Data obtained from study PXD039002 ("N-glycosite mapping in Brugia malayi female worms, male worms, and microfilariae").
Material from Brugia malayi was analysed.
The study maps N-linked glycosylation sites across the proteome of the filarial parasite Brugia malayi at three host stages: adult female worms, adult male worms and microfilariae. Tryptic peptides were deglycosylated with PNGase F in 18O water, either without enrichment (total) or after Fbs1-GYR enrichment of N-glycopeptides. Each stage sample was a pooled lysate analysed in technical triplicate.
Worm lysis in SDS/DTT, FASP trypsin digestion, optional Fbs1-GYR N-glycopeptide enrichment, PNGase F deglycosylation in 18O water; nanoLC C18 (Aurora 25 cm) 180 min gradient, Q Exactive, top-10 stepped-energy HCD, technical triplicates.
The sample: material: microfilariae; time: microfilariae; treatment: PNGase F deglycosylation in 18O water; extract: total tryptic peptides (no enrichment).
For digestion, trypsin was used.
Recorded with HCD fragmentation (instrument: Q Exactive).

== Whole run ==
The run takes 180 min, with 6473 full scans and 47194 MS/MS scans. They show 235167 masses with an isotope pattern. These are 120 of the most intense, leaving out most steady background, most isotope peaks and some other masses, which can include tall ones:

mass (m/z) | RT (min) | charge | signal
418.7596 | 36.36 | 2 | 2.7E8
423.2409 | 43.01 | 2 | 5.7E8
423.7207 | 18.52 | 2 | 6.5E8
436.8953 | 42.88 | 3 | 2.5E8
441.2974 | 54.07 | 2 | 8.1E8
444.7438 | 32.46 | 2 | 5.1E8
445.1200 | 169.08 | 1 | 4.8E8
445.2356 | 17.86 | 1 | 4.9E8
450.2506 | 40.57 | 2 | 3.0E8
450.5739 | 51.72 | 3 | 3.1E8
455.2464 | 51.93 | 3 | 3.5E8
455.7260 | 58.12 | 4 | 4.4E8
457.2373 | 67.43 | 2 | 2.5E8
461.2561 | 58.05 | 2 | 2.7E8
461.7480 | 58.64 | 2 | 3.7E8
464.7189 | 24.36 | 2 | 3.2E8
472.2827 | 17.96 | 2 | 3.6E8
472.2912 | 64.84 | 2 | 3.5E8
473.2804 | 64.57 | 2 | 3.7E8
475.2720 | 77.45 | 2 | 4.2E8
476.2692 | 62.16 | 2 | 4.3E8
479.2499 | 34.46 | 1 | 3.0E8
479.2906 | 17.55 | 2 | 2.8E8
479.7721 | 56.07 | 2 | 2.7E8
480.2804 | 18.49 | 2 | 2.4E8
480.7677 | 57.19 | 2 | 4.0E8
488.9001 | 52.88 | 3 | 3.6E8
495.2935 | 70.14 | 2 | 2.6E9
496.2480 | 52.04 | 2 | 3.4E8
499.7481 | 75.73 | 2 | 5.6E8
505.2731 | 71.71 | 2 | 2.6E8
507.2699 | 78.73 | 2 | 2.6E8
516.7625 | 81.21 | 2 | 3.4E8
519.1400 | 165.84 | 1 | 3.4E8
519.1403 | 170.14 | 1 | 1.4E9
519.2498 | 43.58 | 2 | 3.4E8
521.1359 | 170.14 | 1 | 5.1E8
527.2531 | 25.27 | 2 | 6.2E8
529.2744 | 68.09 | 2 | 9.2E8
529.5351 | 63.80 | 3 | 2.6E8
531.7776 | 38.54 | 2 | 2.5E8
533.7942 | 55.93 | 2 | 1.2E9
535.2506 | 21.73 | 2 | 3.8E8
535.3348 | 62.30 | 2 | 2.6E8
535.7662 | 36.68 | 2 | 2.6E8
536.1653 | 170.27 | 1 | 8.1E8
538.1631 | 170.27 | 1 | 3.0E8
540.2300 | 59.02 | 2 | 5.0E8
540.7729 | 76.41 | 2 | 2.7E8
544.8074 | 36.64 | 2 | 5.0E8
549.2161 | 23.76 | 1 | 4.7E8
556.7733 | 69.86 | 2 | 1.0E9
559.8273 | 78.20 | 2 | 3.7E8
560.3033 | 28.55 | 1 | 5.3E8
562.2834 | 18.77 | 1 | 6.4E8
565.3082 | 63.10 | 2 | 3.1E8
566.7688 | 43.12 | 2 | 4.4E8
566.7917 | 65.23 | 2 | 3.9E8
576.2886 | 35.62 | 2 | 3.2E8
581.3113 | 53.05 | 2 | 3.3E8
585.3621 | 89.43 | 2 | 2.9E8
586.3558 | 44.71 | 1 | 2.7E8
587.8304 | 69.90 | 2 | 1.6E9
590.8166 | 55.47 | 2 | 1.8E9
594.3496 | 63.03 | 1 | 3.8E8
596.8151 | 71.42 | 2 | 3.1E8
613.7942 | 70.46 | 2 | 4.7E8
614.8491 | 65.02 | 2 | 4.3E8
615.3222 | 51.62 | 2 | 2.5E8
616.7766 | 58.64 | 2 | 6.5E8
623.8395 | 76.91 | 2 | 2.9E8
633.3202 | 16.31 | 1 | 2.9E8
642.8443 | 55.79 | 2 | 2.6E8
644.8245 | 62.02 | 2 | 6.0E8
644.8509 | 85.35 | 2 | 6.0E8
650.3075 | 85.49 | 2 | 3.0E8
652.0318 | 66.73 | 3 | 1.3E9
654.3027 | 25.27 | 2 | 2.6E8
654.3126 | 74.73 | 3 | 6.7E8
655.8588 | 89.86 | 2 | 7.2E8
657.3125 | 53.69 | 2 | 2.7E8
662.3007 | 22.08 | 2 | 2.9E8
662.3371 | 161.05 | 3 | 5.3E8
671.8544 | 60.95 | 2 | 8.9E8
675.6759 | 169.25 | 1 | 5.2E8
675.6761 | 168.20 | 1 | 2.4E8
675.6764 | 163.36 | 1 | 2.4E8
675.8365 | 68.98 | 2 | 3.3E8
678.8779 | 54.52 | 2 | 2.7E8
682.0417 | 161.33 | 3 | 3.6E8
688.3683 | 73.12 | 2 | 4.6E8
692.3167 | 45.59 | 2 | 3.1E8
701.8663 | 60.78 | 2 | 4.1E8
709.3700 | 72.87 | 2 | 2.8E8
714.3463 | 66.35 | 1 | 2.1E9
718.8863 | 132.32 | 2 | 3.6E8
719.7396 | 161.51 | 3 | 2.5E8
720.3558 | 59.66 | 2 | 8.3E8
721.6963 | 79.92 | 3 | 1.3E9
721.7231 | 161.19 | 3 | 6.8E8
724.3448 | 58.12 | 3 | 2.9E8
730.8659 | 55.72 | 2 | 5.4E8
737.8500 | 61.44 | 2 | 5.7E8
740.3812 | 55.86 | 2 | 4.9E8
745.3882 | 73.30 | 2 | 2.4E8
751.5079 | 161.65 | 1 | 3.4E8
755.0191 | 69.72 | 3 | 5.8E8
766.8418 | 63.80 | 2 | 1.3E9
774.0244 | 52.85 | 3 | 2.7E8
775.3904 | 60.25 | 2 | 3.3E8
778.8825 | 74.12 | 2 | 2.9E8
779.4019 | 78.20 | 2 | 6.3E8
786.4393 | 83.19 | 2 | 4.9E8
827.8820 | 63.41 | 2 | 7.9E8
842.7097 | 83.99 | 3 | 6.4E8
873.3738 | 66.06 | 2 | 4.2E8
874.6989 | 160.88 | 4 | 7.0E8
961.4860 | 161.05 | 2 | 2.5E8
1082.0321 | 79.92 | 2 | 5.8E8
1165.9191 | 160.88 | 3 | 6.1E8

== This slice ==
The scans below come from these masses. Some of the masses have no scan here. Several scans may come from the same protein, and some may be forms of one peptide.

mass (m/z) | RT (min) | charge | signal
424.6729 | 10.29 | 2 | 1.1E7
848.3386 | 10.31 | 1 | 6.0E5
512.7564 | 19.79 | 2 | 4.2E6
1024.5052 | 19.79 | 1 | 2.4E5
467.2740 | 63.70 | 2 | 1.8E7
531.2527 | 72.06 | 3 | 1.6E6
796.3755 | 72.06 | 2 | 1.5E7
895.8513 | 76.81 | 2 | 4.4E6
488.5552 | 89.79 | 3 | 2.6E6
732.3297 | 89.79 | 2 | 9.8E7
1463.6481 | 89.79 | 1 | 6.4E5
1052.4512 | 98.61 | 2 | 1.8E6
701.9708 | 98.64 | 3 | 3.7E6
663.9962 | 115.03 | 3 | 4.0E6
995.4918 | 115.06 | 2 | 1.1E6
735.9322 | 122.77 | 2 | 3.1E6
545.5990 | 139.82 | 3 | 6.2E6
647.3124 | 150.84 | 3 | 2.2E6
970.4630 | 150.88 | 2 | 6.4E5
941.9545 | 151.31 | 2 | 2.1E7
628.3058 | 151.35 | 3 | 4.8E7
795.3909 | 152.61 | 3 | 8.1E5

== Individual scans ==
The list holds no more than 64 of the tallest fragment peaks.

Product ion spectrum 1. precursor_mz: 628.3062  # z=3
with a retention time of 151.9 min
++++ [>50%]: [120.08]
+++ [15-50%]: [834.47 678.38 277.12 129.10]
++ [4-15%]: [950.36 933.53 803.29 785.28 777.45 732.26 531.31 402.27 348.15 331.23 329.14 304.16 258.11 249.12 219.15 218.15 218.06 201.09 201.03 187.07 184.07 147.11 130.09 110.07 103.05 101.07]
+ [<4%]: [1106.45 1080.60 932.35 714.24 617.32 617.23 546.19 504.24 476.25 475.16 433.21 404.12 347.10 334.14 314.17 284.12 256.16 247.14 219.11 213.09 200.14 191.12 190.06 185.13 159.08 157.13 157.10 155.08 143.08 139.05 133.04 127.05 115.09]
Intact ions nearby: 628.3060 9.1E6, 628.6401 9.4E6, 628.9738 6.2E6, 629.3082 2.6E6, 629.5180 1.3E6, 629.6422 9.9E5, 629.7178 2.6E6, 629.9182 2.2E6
Annotation:
- 147.11: y1 +K
- 218.15: y2 +A
- 331.23: y3 +L
- 402.27: y4 +A
- 531.31: y5 +E
- 678.38: y6 +F
- 777.45: y7 +V
- 834.47: y8 +G
- 933.53: y9 +V
- 1080.60: y10 +F
- 218.06: b2 +GC(cam)
- 404.12: b4 +GE
- 475.16: b5 +A
- 546.19: b6 +A
- 617.23: b7 +A
- 732.26: b8 +D
- 803.29: b9 +A
- 950.36: b10 +F
- 1106.45: b12 +VG
- 129.10: y1-H2O
- 130.09: y1-NH3
- 200.14: y2-H2O
- 714.24: b8-H2O
- 785.28: b9-H2O
- 932.35: b10-H2O
- 190.06: a2
- 115.09: internal AA-CO
- 143.08: internal AA
- 157.10: internal VG
- 157.13: internal AL-CO
- 159.08: internal GE-CO
- 185.13: internal AL
- 187.07: internal GE
- 191.12: internal AF-CO
- 201.09: internal EA
- 219.11: internal AF
- 219.15: internal FV-CO
- 247.14: internal FV
- 249.12: internal FE-CO
- 256.16: internal VGV
- 258.11: internal GEA
- 277.12: internal FE
- 304.16: internal FVG
- 314.17: internal EAL
- 329.14: internal GEAA
- 334.14: internal DAF
- 347.10: internal C(cam)GE
- 348.15: internal FEA
- 433.21: internal DAFV
- 120.08: Imm-F
- 133.04: Imm-C(cam)
Assignment: GC(cam)GEAAADAFVGVFEALAK
Certainty: 0.99
Source protein: Cahepsin L-like non-peptiedase homolog (Q75PZ6)

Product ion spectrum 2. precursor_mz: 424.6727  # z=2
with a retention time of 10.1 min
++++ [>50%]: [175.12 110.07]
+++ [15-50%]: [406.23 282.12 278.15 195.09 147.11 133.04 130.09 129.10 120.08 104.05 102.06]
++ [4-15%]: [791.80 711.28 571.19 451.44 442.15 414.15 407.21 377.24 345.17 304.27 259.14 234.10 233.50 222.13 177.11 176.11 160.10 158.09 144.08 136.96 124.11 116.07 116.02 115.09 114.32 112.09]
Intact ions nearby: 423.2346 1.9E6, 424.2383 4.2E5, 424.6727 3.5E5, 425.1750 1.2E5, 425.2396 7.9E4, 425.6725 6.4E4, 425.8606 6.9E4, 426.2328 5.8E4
Annotation:
- 147.11: y1 +K
- 278.15: y2 +M
- 711.28: y6
- 195.09: b2 +HG
- 282.12: b3 +S
- 442.15: b4 +C(cam)
- 571.19: b5 +E
- 129.10: y1-H2O
- 130.09: y1-NH3
- 414.15: a4
- 102.06: Imm-E
- 104.05: Imm-M
- 110.07: Imm-H
- 133.04: Imm-C(cam)
Assignment: HGSC(cam)EMK
Certainty: 0.99
Source protein: Cahepsin L-like non-peptiedase homolog (Q75PZ6)

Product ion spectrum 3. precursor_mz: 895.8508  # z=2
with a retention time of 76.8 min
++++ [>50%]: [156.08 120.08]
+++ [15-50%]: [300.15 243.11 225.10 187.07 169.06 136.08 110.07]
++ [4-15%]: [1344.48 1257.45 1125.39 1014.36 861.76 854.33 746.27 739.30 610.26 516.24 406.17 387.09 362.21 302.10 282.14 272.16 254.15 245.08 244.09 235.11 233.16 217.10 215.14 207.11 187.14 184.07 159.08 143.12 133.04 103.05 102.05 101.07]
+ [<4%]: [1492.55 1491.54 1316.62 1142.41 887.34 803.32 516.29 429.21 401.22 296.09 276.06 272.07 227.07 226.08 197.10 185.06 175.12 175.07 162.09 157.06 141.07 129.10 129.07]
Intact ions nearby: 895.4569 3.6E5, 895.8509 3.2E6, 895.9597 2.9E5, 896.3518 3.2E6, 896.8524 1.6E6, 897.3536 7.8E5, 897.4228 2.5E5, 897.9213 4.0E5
Annotation:
- 156.08: y1 +H
- 243.11: y2 +S
- 406.17: y3 +Y
- 610.26: y5 +GF
- 739.30: y6 +E
- 854.33: y7 +D
- 1014.36: y8 +C(cam)
- 1142.41: y9 +Q
- 1257.45: y10 +D
- 1344.48: y11 +S
- 1491.54: y12 +F
- 746.27: y12(2+)
- 187.07: b2 +EG
- 300.15: b3 +I
- 225.10: y2-H2O
- 1125.39: y9-NH3
- 169.06: b2-H2O
- 282.14: b3-H2O
- 429.21: b4-H2O
- 516.24: b5-H2O
- 102.05: a1
- 159.08: a2
- 272.16: a3
- 887.34: precursor-NH3(2+)
- 207.11: internal FS-CO
- 217.10: internal FS-H2O
- 227.07: internal DE-H2O
- 235.11: internal FS
- 244.09: internal DQ
- 245.08: internal DE
- 276.06: internal C(cam)D
- 302.10: internal DEG
- 101.07: Imm-Q
- 110.07: Imm-H
- 120.08: Imm-F
- 133.04: Imm-C(cam)
- 136.08: Imm-Y
- 1492.55: y12 13C
Assignment: EGIFSDQC(cam)DEGFYSH
Certainty: 0.99
Source protein: Cahepsin L-like non-peptiedase homolog (Q75PZ6)

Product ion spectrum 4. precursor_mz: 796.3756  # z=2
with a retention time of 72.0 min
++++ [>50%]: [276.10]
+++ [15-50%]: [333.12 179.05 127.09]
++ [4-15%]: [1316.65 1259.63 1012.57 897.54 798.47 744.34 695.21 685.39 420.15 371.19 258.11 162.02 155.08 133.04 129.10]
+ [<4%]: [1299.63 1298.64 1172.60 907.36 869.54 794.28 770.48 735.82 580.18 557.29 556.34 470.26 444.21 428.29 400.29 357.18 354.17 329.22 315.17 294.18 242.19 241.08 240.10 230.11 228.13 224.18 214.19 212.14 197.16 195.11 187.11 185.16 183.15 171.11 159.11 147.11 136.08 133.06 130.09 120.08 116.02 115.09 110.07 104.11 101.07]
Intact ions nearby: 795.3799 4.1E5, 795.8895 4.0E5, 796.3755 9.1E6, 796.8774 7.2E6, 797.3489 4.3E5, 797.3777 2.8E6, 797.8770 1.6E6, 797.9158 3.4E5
Annotation:
- 179.05: y1 +C(cam)
- 276.10: y2 +P
- 333.12: y3 +G
- 420.15: y4 +S
- 580.18: y5 +C(cam)
- 695.21: y6 +D
- 794.28: y7 +V
- 907.36: y8 +L
- 242.19: b2 +KL
- 329.22: b3 +S
- 428.29: b4 +V
- 556.34: b5 +Q
- 685.39: b6 +E
- 798.47: b7 +L
- 897.54: b8 +V
- 1012.57: b9 +D
- 1172.60: b10 +C(cam)
- 1259.63: b11 +S
- 1316.65: b12 +G
- 224.18: b2-H2O
- 1298.64: b12-H2O
- 1299.63: b12-NH3
- 214.19: a2
- 400.29: a4
- 770.48: a7
- 869.54: a8
- 127.09: internal GP-CO
- 155.08: internal GP
- 159.11: internal SV-CO
- 187.11: internal SV
- 228.13: internal VQ
- 230.11: internal QE-CO
- 240.10: internal QE-H2O
- 258.11: internal QE
- 315.17: internal SVQ
- 357.18: internal VQE
- 371.19: internal QEL
- 444.21: internal SVQE
- 470.26: internal VQEL
- 101.07: Imm-Q
- 133.04: Imm-C(cam)
Assignment: KLSVQELVDC(cam)SGPC(cam)
Certainty: 0.99
Source protein: Cahepsin L-like non-peptiedase homolog (Q75PZ6)

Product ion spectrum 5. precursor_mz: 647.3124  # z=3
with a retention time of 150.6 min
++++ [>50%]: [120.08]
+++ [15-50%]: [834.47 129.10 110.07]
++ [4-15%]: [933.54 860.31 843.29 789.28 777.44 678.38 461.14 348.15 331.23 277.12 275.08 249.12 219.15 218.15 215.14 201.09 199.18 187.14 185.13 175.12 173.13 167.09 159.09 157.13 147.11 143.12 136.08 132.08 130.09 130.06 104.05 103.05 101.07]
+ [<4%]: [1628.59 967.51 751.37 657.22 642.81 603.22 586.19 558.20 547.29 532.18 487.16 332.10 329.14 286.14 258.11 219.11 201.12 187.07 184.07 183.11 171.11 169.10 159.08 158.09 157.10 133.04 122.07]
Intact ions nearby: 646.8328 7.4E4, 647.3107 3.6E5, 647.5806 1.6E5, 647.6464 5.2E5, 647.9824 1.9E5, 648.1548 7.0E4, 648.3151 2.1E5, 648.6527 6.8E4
Compared with scan 1, the neutral mass is about 57.02 Da heavier. The peaks in common include scan 1's y1, y2, y3, y6, y7, y8 and y9. Shifted by that mass: that scan's b2 to 275.08, b4 to 461.14, b5 to 532.18, b6 to 603.22, b8 to 789.28.
Annotation:
- 147.11: y1 +K
- 218.15: y2 +A
- 331.23: y3 +L
- 678.38: y6 +FEA
- 777.44: y7 +V
- 834.47: y8 +G
- 933.54: y9 +V
- 275.08: b2 +(cam)-GC(cam)
- 332.10: b3 +G
- 461.14: b4 +E
- 532.18: b5 +A
- 603.22: b6 +A
- 789.28: b8 +AD
- 860.31: b9 +A
- 129.10: y1-H2O
- 130.09: y1-NH3
- 201.12: y2-NH3
- 157.10: internal VG
- 157.13: internal AL-CO
- 159.08: internal GE-CO
- 185.13: internal AL
- 187.07: internal GE
- 201.09: internal EA
- 219.11: internal AF
- 249.12: internal FE-CO
- 258.11: internal GEA
- 277.12: internal FE
- 329.14: internal GEAA
- 348.15: internal FEA
- 120.08: Imm-F
- 133.04: Imm-C(cam)
Assignment: (cam)-GC(cam)GEAAADAFVGVFEALAK
Certainty: 0.85
Source protein: Cahepsin L-like non-peptiedase homolog (Q75PZ6)

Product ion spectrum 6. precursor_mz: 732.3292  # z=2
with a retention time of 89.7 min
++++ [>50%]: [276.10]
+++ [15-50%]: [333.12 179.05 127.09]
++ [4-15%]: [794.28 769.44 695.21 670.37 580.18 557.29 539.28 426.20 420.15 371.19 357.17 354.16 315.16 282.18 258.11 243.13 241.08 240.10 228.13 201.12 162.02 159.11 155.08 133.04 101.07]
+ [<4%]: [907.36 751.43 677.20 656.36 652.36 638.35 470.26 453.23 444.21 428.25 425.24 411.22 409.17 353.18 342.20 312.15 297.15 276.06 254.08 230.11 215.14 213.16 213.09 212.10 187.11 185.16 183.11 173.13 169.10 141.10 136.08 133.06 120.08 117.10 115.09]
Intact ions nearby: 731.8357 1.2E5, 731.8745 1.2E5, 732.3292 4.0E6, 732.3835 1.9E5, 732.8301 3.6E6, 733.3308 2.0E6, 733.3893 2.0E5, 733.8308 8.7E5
Compared with scan 4, this peptide measures about 128.09 Da lighter. Shared peaks include that scan's y1, y2, y3, y4, y5, y6, y7 and y8. Moved by the same mass: scan 4's b3 to 201.12 (b2 here), b5 to 428.25 (b4 here), b6 to 557.29 (b5 here), b7 to 670.37 (b6 here), b8 to 769.44 (b7 here).
Annotation:
- 179.05: y1 +C(cam)
- 276.10: y2 +P
- 333.12: y3 +G
- 420.15: y4 +S
- 580.18: y5 +C(cam)
- 695.21: y6 +D
- 794.28: y7 +V
- 907.36: y8 +L
- 201.12: b2 +LS
- 428.25: b4 +VQ
- 557.29: b5 +E
- 670.37: b6 +L
- 769.44: b7 +V
- 677.20: y6-H2O
- 183.11: b2-H2O
- 282.18: b3-H2O
- 411.22: b4-NH3
- 539.28: b5-H2O
- 652.36: b6-H2O
- 751.43: b7-H2O
- 173.13: a2
- 127.09: internal GP-CO
- 155.08: internal GP
- 159.11: internal SV-CO
- 169.10: internal SV-H2O
- 185.16: internal LV-CO
- 187.11: internal SV
- 213.16: internal LV
- 215.14: internal EL-CO
- 228.13: internal VQ
- 230.11: internal QE-CO
- 240.10: internal QE-H2O
- 243.13: internal EL
- 258.11: internal QE
- 276.06: internal DC(cam)
- 297.15: internal SVQ-H2O
- 315.16: internal SVQ
- 342.20: internal ELV
- 353.18: internal QEL-H2O
- 357.17: internal VQE
- 371.19: internal QEL
- 444.21: internal SVQE
- 470.26: internal VQEL
- 101.07: Imm-Q
- 133.04: Imm-C(cam)
Assignment: LSVQELVDC(cam)SGPC(cam)
Certainty: 0.99
Source protein: Cahepsin L-like non-peptiedase homolog (Q75PZ6)

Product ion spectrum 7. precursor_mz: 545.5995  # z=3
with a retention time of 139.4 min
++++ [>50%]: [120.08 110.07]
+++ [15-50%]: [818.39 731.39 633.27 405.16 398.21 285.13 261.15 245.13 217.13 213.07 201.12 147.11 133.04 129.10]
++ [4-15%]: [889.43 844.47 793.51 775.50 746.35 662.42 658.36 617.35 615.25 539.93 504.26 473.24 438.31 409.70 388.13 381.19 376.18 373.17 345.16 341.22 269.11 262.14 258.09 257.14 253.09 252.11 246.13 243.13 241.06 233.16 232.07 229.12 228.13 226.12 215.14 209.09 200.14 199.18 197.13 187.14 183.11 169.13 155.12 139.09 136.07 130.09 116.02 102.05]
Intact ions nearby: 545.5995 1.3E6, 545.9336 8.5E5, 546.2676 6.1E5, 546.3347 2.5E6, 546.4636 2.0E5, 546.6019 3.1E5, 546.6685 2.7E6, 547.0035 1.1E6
Annotation:
- 147.11: y1 +K
- 261.15: y2 +N
- 398.21: y3 +H
- 658.36: y5 +LF
- 818.39: y6 +C(cam)
- 409.70: y6(2+)
- 889.43: y7 +A
- 258.09: b2 +C(cam)P
- 405.16: b3 +F
- 633.27: b5 +LD
- 746.35: b6 +I
- 129.10: y1-H2O
- 130.09: y1-NH3
- 381.19: y3-NH3
- 615.25: b5-H2O
- 133.04: a1
- 539.93: precursor-NH3(3+)
- 201.12: internal LD-CO
- 217.13: internal PF-CO
- 229.12: internal LD
- 232.07: internal AC(cam)
- 245.13: internal PF
- 252.11: internal HN
- 257.14: internal FH-CO
- 285.13: internal FH
- 345.16: internal IAC(cam)
- 376.18: internal FLD
- 473.24: internal PFLD
- 110.07: Imm-H
- 120.08: Imm-F
Assignment: C(cam)PFLDIAC(cam)LFHNK
Certainty: 0.99
Source protein: ShTK domain containing protein (Bma-asp-4, A0A4E9FEQ9)

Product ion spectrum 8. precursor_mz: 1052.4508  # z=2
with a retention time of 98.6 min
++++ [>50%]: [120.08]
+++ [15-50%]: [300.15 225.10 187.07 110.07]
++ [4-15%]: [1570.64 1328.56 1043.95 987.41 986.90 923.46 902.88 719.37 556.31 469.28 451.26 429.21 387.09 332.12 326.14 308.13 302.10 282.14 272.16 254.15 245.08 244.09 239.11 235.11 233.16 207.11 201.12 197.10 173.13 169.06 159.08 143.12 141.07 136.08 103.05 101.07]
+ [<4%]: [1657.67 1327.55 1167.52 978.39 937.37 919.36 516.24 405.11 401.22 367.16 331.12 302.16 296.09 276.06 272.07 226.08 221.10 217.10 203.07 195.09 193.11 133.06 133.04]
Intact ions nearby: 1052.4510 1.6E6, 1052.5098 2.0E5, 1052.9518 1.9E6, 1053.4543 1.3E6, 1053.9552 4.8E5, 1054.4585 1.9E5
Compared with scan 3, the neutral mass is about 313.20 Da heavier. The peaks in common include scan 3's b2 and b3. Shifted by that mass: that scan's y1 to 469.28 (y4 here), y2 to 556.31 (y5 here), y3 to 719.37 (y6 here), y5 to 923.46 (y8 here), y7 to 1167.52 (y10 here).
Annotation:
- 469.28: y4
- 556.31: y5 +S
- 719.37: y6 +Y
- 923.46: y8 +GF
- 1167.52: y10 +DE
- 1327.55: y11 +C(cam)
- 1570.64: y13 +DQ
- 1657.67: y14 +S
- 902.88: y15(2+) +F
- 187.07: b2 +EG
- 300.15: b3 +I
- 937.37: b8
- 986.90: b17(2+)
- 451.26: y4-H2O
- 169.06: b2-H2O
- 282.14: b3-H2O
- 429.21: b4-H2O
- 516.24: b5-H2O
- 919.36: b8-H2O
- 978.39: b17-NH3(2+)
- 159.08: a2
- 272.16: a3
- 173.13: internal TV-CO
- 197.10: internal SH-CO
- 201.12: internal TV
- 203.07: internal SD
- 207.11: internal FS-CO
- 217.10: internal FS-H2O
- 221.10: internal HT-H2O
- 225.10: internal SH
- 235.11: internal FS
- 239.11: internal HT
- 244.09: internal DQ
- 245.08: internal DE
- 276.06: internal C(cam)D
- 302.10: internal DEG
- 308.13: internal SHT-H2O
- 326.14: internal SHT
- 331.12: internal SDQ
- 387.09: internal C(cam)DE-H2O
- 405.11: internal C(cam)DE
- 101.07: Imm-Q
- 110.07: Imm-H
- 120.08: Imm-F
- 133.04: Imm-C(cam)
- 136.08: Imm-Y
- 987.41: b17(2+) 13C
- 1328.56: y11 13C
Assignment: EGIFSDQC(cam)DEGFYSHTVL
Certainty: 0.99
Source protein: Cahepsin L-like non-peptiedase homolog (Q75PZ6)

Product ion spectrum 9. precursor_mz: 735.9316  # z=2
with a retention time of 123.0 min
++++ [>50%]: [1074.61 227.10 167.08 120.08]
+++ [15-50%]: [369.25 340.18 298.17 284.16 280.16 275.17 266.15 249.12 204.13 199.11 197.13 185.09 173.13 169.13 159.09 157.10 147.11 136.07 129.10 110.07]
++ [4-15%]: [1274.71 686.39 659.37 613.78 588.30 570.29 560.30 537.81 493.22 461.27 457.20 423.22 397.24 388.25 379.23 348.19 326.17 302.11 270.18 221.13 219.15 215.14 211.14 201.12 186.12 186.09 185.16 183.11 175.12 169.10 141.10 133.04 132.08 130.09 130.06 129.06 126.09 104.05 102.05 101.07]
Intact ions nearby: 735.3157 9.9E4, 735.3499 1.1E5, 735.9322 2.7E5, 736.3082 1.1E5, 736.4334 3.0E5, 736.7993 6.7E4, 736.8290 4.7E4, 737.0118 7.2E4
Annotation:
- 147.11: y1 +K
- 204.13: y2 +G
- 275.17: y3 +A
- 388.25: y4 +I
- 1074.61: y10
- 537.81: y10(2+)
- 1274.71: y12 +SL
- 686.39: y13(2+) +P
- 197.13: b2 +VP
- 284.16: b3 +S
- 397.24: b4 +L
- 129.10: y1-H2O
- 130.09: y1-NH3
- 186.12: y2-H2O
- 266.15: b3-H2O
- 379.23: b4-H2O
- 169.13: a2
- 369.25: a4
- 280.16: internal PSL-H2O
- 298.17: internal PSL
- 340.18: internal LPE
- 348.19: internal TFV
- 461.27: internal ITFV
- 588.30: internal PEITF
- 102.05: Imm-E
- 120.08: Imm-F
Assignment: VPSLPEITFVIAGK
Certainty: 0.99
Source protein: ShTK domain containing protein (Bma-asp-4, A0A4E9FEQ9)

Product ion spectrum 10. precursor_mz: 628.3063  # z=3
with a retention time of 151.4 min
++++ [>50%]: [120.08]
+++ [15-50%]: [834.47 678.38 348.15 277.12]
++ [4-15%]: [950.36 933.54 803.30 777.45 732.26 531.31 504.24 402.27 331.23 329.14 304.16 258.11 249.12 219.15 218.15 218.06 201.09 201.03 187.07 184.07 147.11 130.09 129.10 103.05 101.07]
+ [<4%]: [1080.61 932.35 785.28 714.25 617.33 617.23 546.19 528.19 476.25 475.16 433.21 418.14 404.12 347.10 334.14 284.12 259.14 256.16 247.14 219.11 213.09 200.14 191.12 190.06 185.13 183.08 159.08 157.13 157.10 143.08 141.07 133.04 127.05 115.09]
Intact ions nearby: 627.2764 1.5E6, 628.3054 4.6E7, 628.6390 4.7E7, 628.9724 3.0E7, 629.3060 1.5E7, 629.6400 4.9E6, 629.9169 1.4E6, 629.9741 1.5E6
Same precursor as scan 1. Recurring here: that scan's y3, y4, y5, y6, y7, y8, y9 and y10.
Annotation:
- 147.11: y1 +K
- 218.15: y2 +A
- 331.23: y3 +L
- 402.27: y4 +A
- 531.31: y5 +E
- 678.38: y6 +F
- 777.45: y7 +V
- 834.47: y8 +G
- 933.54: y9 +V
- 1080.61: y10 +F
- 218.06: b2 +GC(cam)
- 404.12: b4 +GE
- 475.16: b5 +A
- 546.19: b6 +A
- 617.23: b7 +A
- 732.26: b8 +D
- 803.30: b9 +A
- 950.36: b10 +F
- 129.10: y1-H2O
- 130.09: y1-NH3
- 200.14: y2-H2O
- 528.19: b6-H2O
- 714.25: b8-H2O
- 785.28: b9-H2O
- 932.35: b10-H2O
- 190.06: a2
- 115.09: internal AA-CO
- 143.08: internal AA
- 157.10: internal VG
- 157.13: internal AL-CO
- 159.08: internal GE-CO
- 183.08: internal EA-H2O
- 185.13: internal AL
- 187.07: internal GE
- 191.12: internal AF-CO
- 201.09: internal EA
- 219.11: internal AF
- 219.15: internal FV-CO
- 247.14: internal FV
- 249.12: internal FE-CO
- 256.16: internal VGV
- 258.11: internal GEA
- 277.12: internal FE
- 304.16: internal FVG
- 329.14: internal GEAA
- 334.14: internal DAF
- 347.10: internal C(cam)GE
- 348.15: internal FEA
- 418.14: internal C(cam)GEA
- 433.21: internal DAFV
- 120.08: Imm-F
- 133.04: Imm-C(cam)
Assignment: GC(cam)GEAAADAFVGVFEALAK
Certainty: 0.99
Source protein: Cahepsin L-like non-peptiedase homolog (Q75PZ6)

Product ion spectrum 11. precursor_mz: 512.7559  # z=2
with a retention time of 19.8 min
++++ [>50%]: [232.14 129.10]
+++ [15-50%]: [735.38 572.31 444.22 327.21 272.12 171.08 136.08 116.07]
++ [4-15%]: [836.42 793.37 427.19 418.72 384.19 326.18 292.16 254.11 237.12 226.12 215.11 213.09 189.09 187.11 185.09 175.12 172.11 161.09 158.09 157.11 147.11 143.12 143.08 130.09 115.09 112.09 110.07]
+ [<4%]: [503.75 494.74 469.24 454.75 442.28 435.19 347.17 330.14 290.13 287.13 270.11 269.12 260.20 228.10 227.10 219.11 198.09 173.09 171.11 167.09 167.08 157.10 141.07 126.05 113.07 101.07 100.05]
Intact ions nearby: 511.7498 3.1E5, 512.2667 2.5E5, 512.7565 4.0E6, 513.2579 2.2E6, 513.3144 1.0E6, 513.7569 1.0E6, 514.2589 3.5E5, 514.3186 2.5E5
Annotation:
- 175.12: y1 +R
- 232.14: y2 +G
- 347.17: y3 +D
- 444.22: y4 +P
- 572.31: y5 +K
- 735.38: y6 +Y
- 836.42: y7 +T
- 418.72: y7(2+)
- 469.24: y8(2+) +T
- 189.09: b2 +ST
- 290.13: b3 +T
- 793.37: b7
- 157.11: y1-H2O
- 158.09: y1-NH3
- 215.11: y2-NH3
- 330.14: y3-NH3
- 427.19: y4-NH3
- 171.08: b2-H2O
- 272.12: b3-H2O
- 435.19: b4-H2O
- 161.09: a2
- 503.75: precursor-H2O(2+)
- 185.09: internal PD-CO
- 213.09: internal PD
- 270.11: internal PDG
- 292.16: internal YK
- 112.09: Imm-R-NH3
- 136.08: Imm-Y
Assignment: STTYKPDGR
Certainty: 0.99
Source protein: ShTK domain containing protein (Bma-asp-4, A0A4E9FEQ9)

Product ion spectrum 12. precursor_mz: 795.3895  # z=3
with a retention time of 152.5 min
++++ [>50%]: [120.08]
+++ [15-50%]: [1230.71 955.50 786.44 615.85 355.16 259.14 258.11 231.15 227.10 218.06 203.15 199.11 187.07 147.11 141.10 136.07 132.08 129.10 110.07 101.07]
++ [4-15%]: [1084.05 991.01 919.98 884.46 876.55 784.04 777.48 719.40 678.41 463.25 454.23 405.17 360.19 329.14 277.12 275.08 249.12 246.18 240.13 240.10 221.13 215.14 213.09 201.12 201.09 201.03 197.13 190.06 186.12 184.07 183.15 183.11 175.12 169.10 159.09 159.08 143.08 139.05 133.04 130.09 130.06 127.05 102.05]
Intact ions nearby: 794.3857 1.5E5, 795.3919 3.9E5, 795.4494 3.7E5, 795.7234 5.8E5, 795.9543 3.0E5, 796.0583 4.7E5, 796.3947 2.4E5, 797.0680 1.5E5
Annotation:
- 147.11: y1 +K
- 463.25: y4 +SQT
- 719.40: y6 +AK(cam)
- 884.46: y16(2+)
- 919.98: y17(2+) +A
- 955.50: y18(2+) +A
- 991.01: y19(2+) +A
- 1084.05: y21(2+) +GE
- 218.06: b2 +GC(cam)
- 275.08: b3 +G
- 129.10: y1-H2O
- 130.09: y1-NH3
- 190.06: a2
- 240.10: internal GEA-H2O
- 258.11: internal GEA
- 329.14: internal GEAA
- 405.17: internal ADAF
- 101.07: Imm-Q
- 102.05: Imm-E
- 120.08: Imm-F
- 133.04: Imm-C(cam)
Assignment: GC(cam)GEAAADAFVGVFEALAK(cam)SQTK
Certainty: 0.40
Source protein: Cahepsin L-like non-peptiedase homolog (Q75PZ6), if the peptide is right

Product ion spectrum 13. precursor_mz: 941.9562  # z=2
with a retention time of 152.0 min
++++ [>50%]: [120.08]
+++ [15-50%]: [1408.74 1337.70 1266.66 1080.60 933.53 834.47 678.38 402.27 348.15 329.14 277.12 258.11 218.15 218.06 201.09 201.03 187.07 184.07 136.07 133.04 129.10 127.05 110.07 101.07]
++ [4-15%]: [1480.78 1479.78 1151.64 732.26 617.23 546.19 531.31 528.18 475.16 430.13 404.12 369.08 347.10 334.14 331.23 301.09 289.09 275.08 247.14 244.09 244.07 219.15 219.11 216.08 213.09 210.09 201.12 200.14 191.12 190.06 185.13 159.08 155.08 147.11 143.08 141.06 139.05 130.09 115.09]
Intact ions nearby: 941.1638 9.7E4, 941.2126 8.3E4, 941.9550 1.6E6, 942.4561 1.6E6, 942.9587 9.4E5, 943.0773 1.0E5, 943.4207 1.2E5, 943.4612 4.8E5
Same neutral mass as scan 10, in a different charge state. The peaks in common include that scan's y2, y3, y4, y5, y6, y8, y9 and y10.
Annotation:
- 147.11: y1 +K
- 218.15: y2 +A
- 331.23: y3 +L
- 402.27: y4 +A
- 531.31: y5 +E
- 678.38: y6 +F
- 834.47: y8 +GV
- 933.53: y9 +V
- 1080.60: y10 +F
- 1151.64: y11 +A
- 1266.66: y12 +D
- 1337.70: y13 +A
- 1408.74: y14 +A
- 1479.78: y15 +A
- 218.06: b2 +GC(cam)
- 275.08: b3 +G
- 404.12: b4 +E
- 475.16: b5 +A
- 546.19: b6 +A
- 617.23: b7 +A
- 732.26: b8 +D
- 129.10: y1-H2O
- 130.09: y1-NH3
- 200.14: y2-H2O
- 201.12: y2-NH3
- 528.18: b6-H2O
- 190.06: a2
- 115.09: internal AA-CO
- 143.08: internal AA
- 159.08: internal GE-CO
- 185.13: internal AL
- 187.07: internal GE
- 191.12: internal AF-CO
- 201.09: internal EA
- 219.11: internal AF
- 219.15: internal FV-CO
- 247.14: internal FV
- 258.11: internal GEA
- 277.12: internal FE
- 329.14: internal GEAA
- 334.14: internal DAF
- 347.10: internal C(cam)GE
- 348.15: internal FEA
- 120.08: Imm-F
- 133.04: Imm-C(cam)
- 1480.78: y15 13C
Assignment: GC(cam)GEAAADAFVGVFEALAK
Certainty: 0.99
Source protein: Cahepsin L-like non-peptiedase homolog (Q75PZ6)

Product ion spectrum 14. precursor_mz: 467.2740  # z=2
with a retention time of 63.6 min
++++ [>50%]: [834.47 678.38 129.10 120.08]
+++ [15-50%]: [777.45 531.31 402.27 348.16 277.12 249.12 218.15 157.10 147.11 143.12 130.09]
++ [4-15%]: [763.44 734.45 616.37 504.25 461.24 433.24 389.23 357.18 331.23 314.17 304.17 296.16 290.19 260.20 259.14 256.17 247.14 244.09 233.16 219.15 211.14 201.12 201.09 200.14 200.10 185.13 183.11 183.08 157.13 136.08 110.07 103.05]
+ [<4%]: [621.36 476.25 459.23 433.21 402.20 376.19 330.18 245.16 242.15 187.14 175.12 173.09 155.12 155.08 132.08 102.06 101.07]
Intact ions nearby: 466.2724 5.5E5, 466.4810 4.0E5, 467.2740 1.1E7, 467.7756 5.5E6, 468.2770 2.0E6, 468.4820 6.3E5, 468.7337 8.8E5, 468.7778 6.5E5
Relative to scan 1, the neutral mass is about 949.36 Da lighter. Shared peaks include that scan's y1, y2, y3, y4, y5, y6, y7 and y8.
Annotation:
- 147.11: y1 +K
- 218.15: y2 +A
- 331.23: y3 +L
- 402.27: y4 +A
- 531.31: y5 +E
- 678.38: y6 +F
- 777.45: y7 +V
- 389.23: y7(2+)
- 834.47: y8 +G
- 157.10: b2 +VG
- 256.17: b3 +V
- 130.09: y1-NH3
- 200.14: y2-H2O
- 201.12: y2-NH3
- 129.10: a2
- 157.13: internal AL-CO
- 173.09: internal EA-CO
- 183.08: internal EA-H2O
- 185.13: internal AL
- 201.09: internal EA
- 219.15: internal VF-CO
- 247.14: internal VF
- 249.12: internal FE-CO
- 277.12: internal FE
- 296.16: internal EAL-H2O
- 304.17: internal GVF
- 314.17: internal EAL
- 348.16: internal FEA
- 376.19: internal VFE
- 433.21: internal GVFE
- 461.24: internal FEAL
- 102.06: Imm-E
- 120.08: Imm-F
Assignment: VGVFEALAK
Certainty: 0.99
Source protein: Cahepsin L-like non-peptiedase homolog (Q75PZ6)

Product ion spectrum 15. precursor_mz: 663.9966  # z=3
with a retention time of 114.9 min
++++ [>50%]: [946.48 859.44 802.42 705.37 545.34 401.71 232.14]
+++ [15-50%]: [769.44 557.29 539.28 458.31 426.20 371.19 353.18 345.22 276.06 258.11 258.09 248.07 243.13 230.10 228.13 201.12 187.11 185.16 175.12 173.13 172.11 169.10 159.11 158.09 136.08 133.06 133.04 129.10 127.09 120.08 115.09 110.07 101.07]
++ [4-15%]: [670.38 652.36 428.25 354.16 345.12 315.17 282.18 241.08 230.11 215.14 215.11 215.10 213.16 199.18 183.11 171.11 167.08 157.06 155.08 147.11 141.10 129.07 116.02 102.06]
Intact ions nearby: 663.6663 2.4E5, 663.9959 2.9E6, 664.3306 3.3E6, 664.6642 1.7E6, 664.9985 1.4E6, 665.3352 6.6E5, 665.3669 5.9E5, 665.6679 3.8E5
Against scan 6, the neutral mass is about 526.32 Da heavier. Recurring here: scan 6's b2, b4, b5, b6 and b7. Moved by the same mass: scan 6's y1 to 705.37 (y6 here), y2 to 802.42 (y7 here), y3 to 859.44 (y8 here), y4 to 946.48 (y9 here).
Annotation:
- 175.12: y1 +R
- 232.14: y2 +G
- 345.22: y3 +L
- 458.31: y4 +L
- 545.34: y5 +S
- 705.37: y6 +C(cam)
- 802.42: y7 +P
- 401.71: y7(2+)
- 859.44: y8 +G
- 946.48: y9 +S
- 201.12: b2 +LS
- 428.25: b4 +VQ
- 557.29: b5 +E
- 670.38: b6 +L
- 769.44: b7 +V
- 158.09: y1-NH3
- 215.11: y2-NH3
- 183.11: b2-H2O
- 282.18: b3-H2O
- 539.28: b5-H2O
- 652.36: b6-H2O
- 173.13: a2
- 127.09: internal GP-CO
- 155.08: internal GP
- 159.11: internal SV-CO
- 169.10: internal SV-H2O
- 171.11: internal LG
- 185.16: internal LV-CO
- 187.11: internal SV
- 213.16: internal LV
- 215.10: internal VD
- 215.14: internal EL-CO
- 228.13: internal VQ
- 230.10: internal PC(cam)-CO
- 230.11: internal QE-CO
- 243.13: internal EL
- 248.07: internal C(cam)S
- 258.09: internal PC(cam)
- 258.11: internal QE
- 276.06: internal DC(cam)
- 315.17: internal SVQ
- 345.12: internal PC(cam)S
- 353.18: internal QEL-H2O
- 371.19: internal QEL
- 101.07: Imm-Q
- 102.06: Imm-E
- 133.04: Imm-C(cam)
Assignment: LSVQELVDC(cam)SGPC(cam)SLLGR
Certainty: 0.99
Source protein: Cahepsin L-like non-peptiedase homolog (Q75PZ6)

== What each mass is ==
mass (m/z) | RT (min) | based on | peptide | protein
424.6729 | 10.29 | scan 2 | HGSC(cam)EMK | Cahepsin L-like non-peptiedase homolog (Q75PZ6)
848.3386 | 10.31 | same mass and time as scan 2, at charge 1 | HGSC(cam)EMK | Cahepsin L-like non-peptiedase homolog (Q75PZ6)
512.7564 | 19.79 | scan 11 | STTYKPDGR | Bma-asp-4
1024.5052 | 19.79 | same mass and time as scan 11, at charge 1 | STTYKPDGR | Bma-asp-4
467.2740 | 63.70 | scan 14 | VGVFEALAK | Cahepsin L-like non-peptiedase homolog (Q75PZ6)
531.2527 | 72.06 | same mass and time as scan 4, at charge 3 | KLSVQELVDC(cam)SGPC(cam) | Cahepsin L-like non-peptiedase homolog (Q75PZ6)
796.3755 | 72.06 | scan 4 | KLSVQELVDC(cam)SGPC(cam) | Cahepsin L-like non-peptiedase homolog (Q75PZ6)
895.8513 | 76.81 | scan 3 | EGIFSDQC(cam)DEGFYSH | Cahepsin L-like non-peptiedase homolog (Q75PZ6)
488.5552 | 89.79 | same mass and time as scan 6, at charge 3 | LSVQELVDC(cam)SGPC(cam) | Cahepsin L-like non-peptiedase homolog (Q75PZ6)
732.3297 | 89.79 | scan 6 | LSVQELVDC(cam)SGPC(cam) | Cahepsin L-like non-peptiedase homolog (Q75PZ6)
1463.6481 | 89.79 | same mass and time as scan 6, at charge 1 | LSVQELVDC(cam)SGPC(cam) | Cahepsin L-like non-peptiedase homolog (Q75PZ6)
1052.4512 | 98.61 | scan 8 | EGIFSDQC(cam)DEGFYSHTVL | Cahepsin L-like non-peptiedase homolog (Q75PZ6)
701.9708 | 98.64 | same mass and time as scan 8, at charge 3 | EGIFSDQC(cam)DEGFYSHTVL | Cahepsin L-like non-peptiedase homolog (Q75PZ6)
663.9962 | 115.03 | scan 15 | LSVQELVDC(cam)SGPC(cam)SLLGR | Cahepsin L-like non-peptiedase homolog (Q75PZ6)
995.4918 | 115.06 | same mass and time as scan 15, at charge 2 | LSVQELVDC(cam)SGPC(cam)SLLGR | Cahepsin L-like non-peptiedase homolog (Q75PZ6)
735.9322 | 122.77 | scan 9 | VPSLPEITFVIAGK | Bma-asp-4
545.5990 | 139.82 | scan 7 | C(cam)PFLDIAC(cam)LFHNK | Bma-asp-4
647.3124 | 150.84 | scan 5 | (cam)-GC(cam)GEAAADAFVGVFEALAK | Cahepsin L-like non-peptiedase homolog (Q75PZ6)
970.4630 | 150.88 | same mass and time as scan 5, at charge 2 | (cam)-GC(cam)GEAAADAFVGVFEALAK | Cahepsin L-like non-peptiedase homolog (Q75PZ6)
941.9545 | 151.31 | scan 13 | GC(cam)GEAAADAFVGVFEALAK | Cahepsin L-like non-peptiedase homolog (Q75PZ6)
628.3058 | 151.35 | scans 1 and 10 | GC(cam)GEAAADAFVGVFEALAK | Cahepsin L-like non-peptiedase homolog (Q75PZ6)
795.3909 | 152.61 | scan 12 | GC(cam)GEAAADAFVGVFEALAK(cam)SQTK (only a guess) | Cahepsin L-like non-peptiedase homolog (Q75PZ6), if the peptide is right

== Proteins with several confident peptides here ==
- Scans 1, 2, 3, 4, 5, 6, 8, 10, 13, 14 and 15: 8 peptides of Cahepsin L-like non-peptiedase homolog (Q75PZ6). These scans cover residues 160-178, 186-204, 230-236 and 281-298 of its 343 residues. Scan 12 may belong here too.
- Scans 7, 9 and 11: 3 peptides of ShTK domain containing protein (Bma-asp-4, A0A4E9FEQ9). These scans cover residues 139-151, 157-165 and 350-363 of its 461 residues.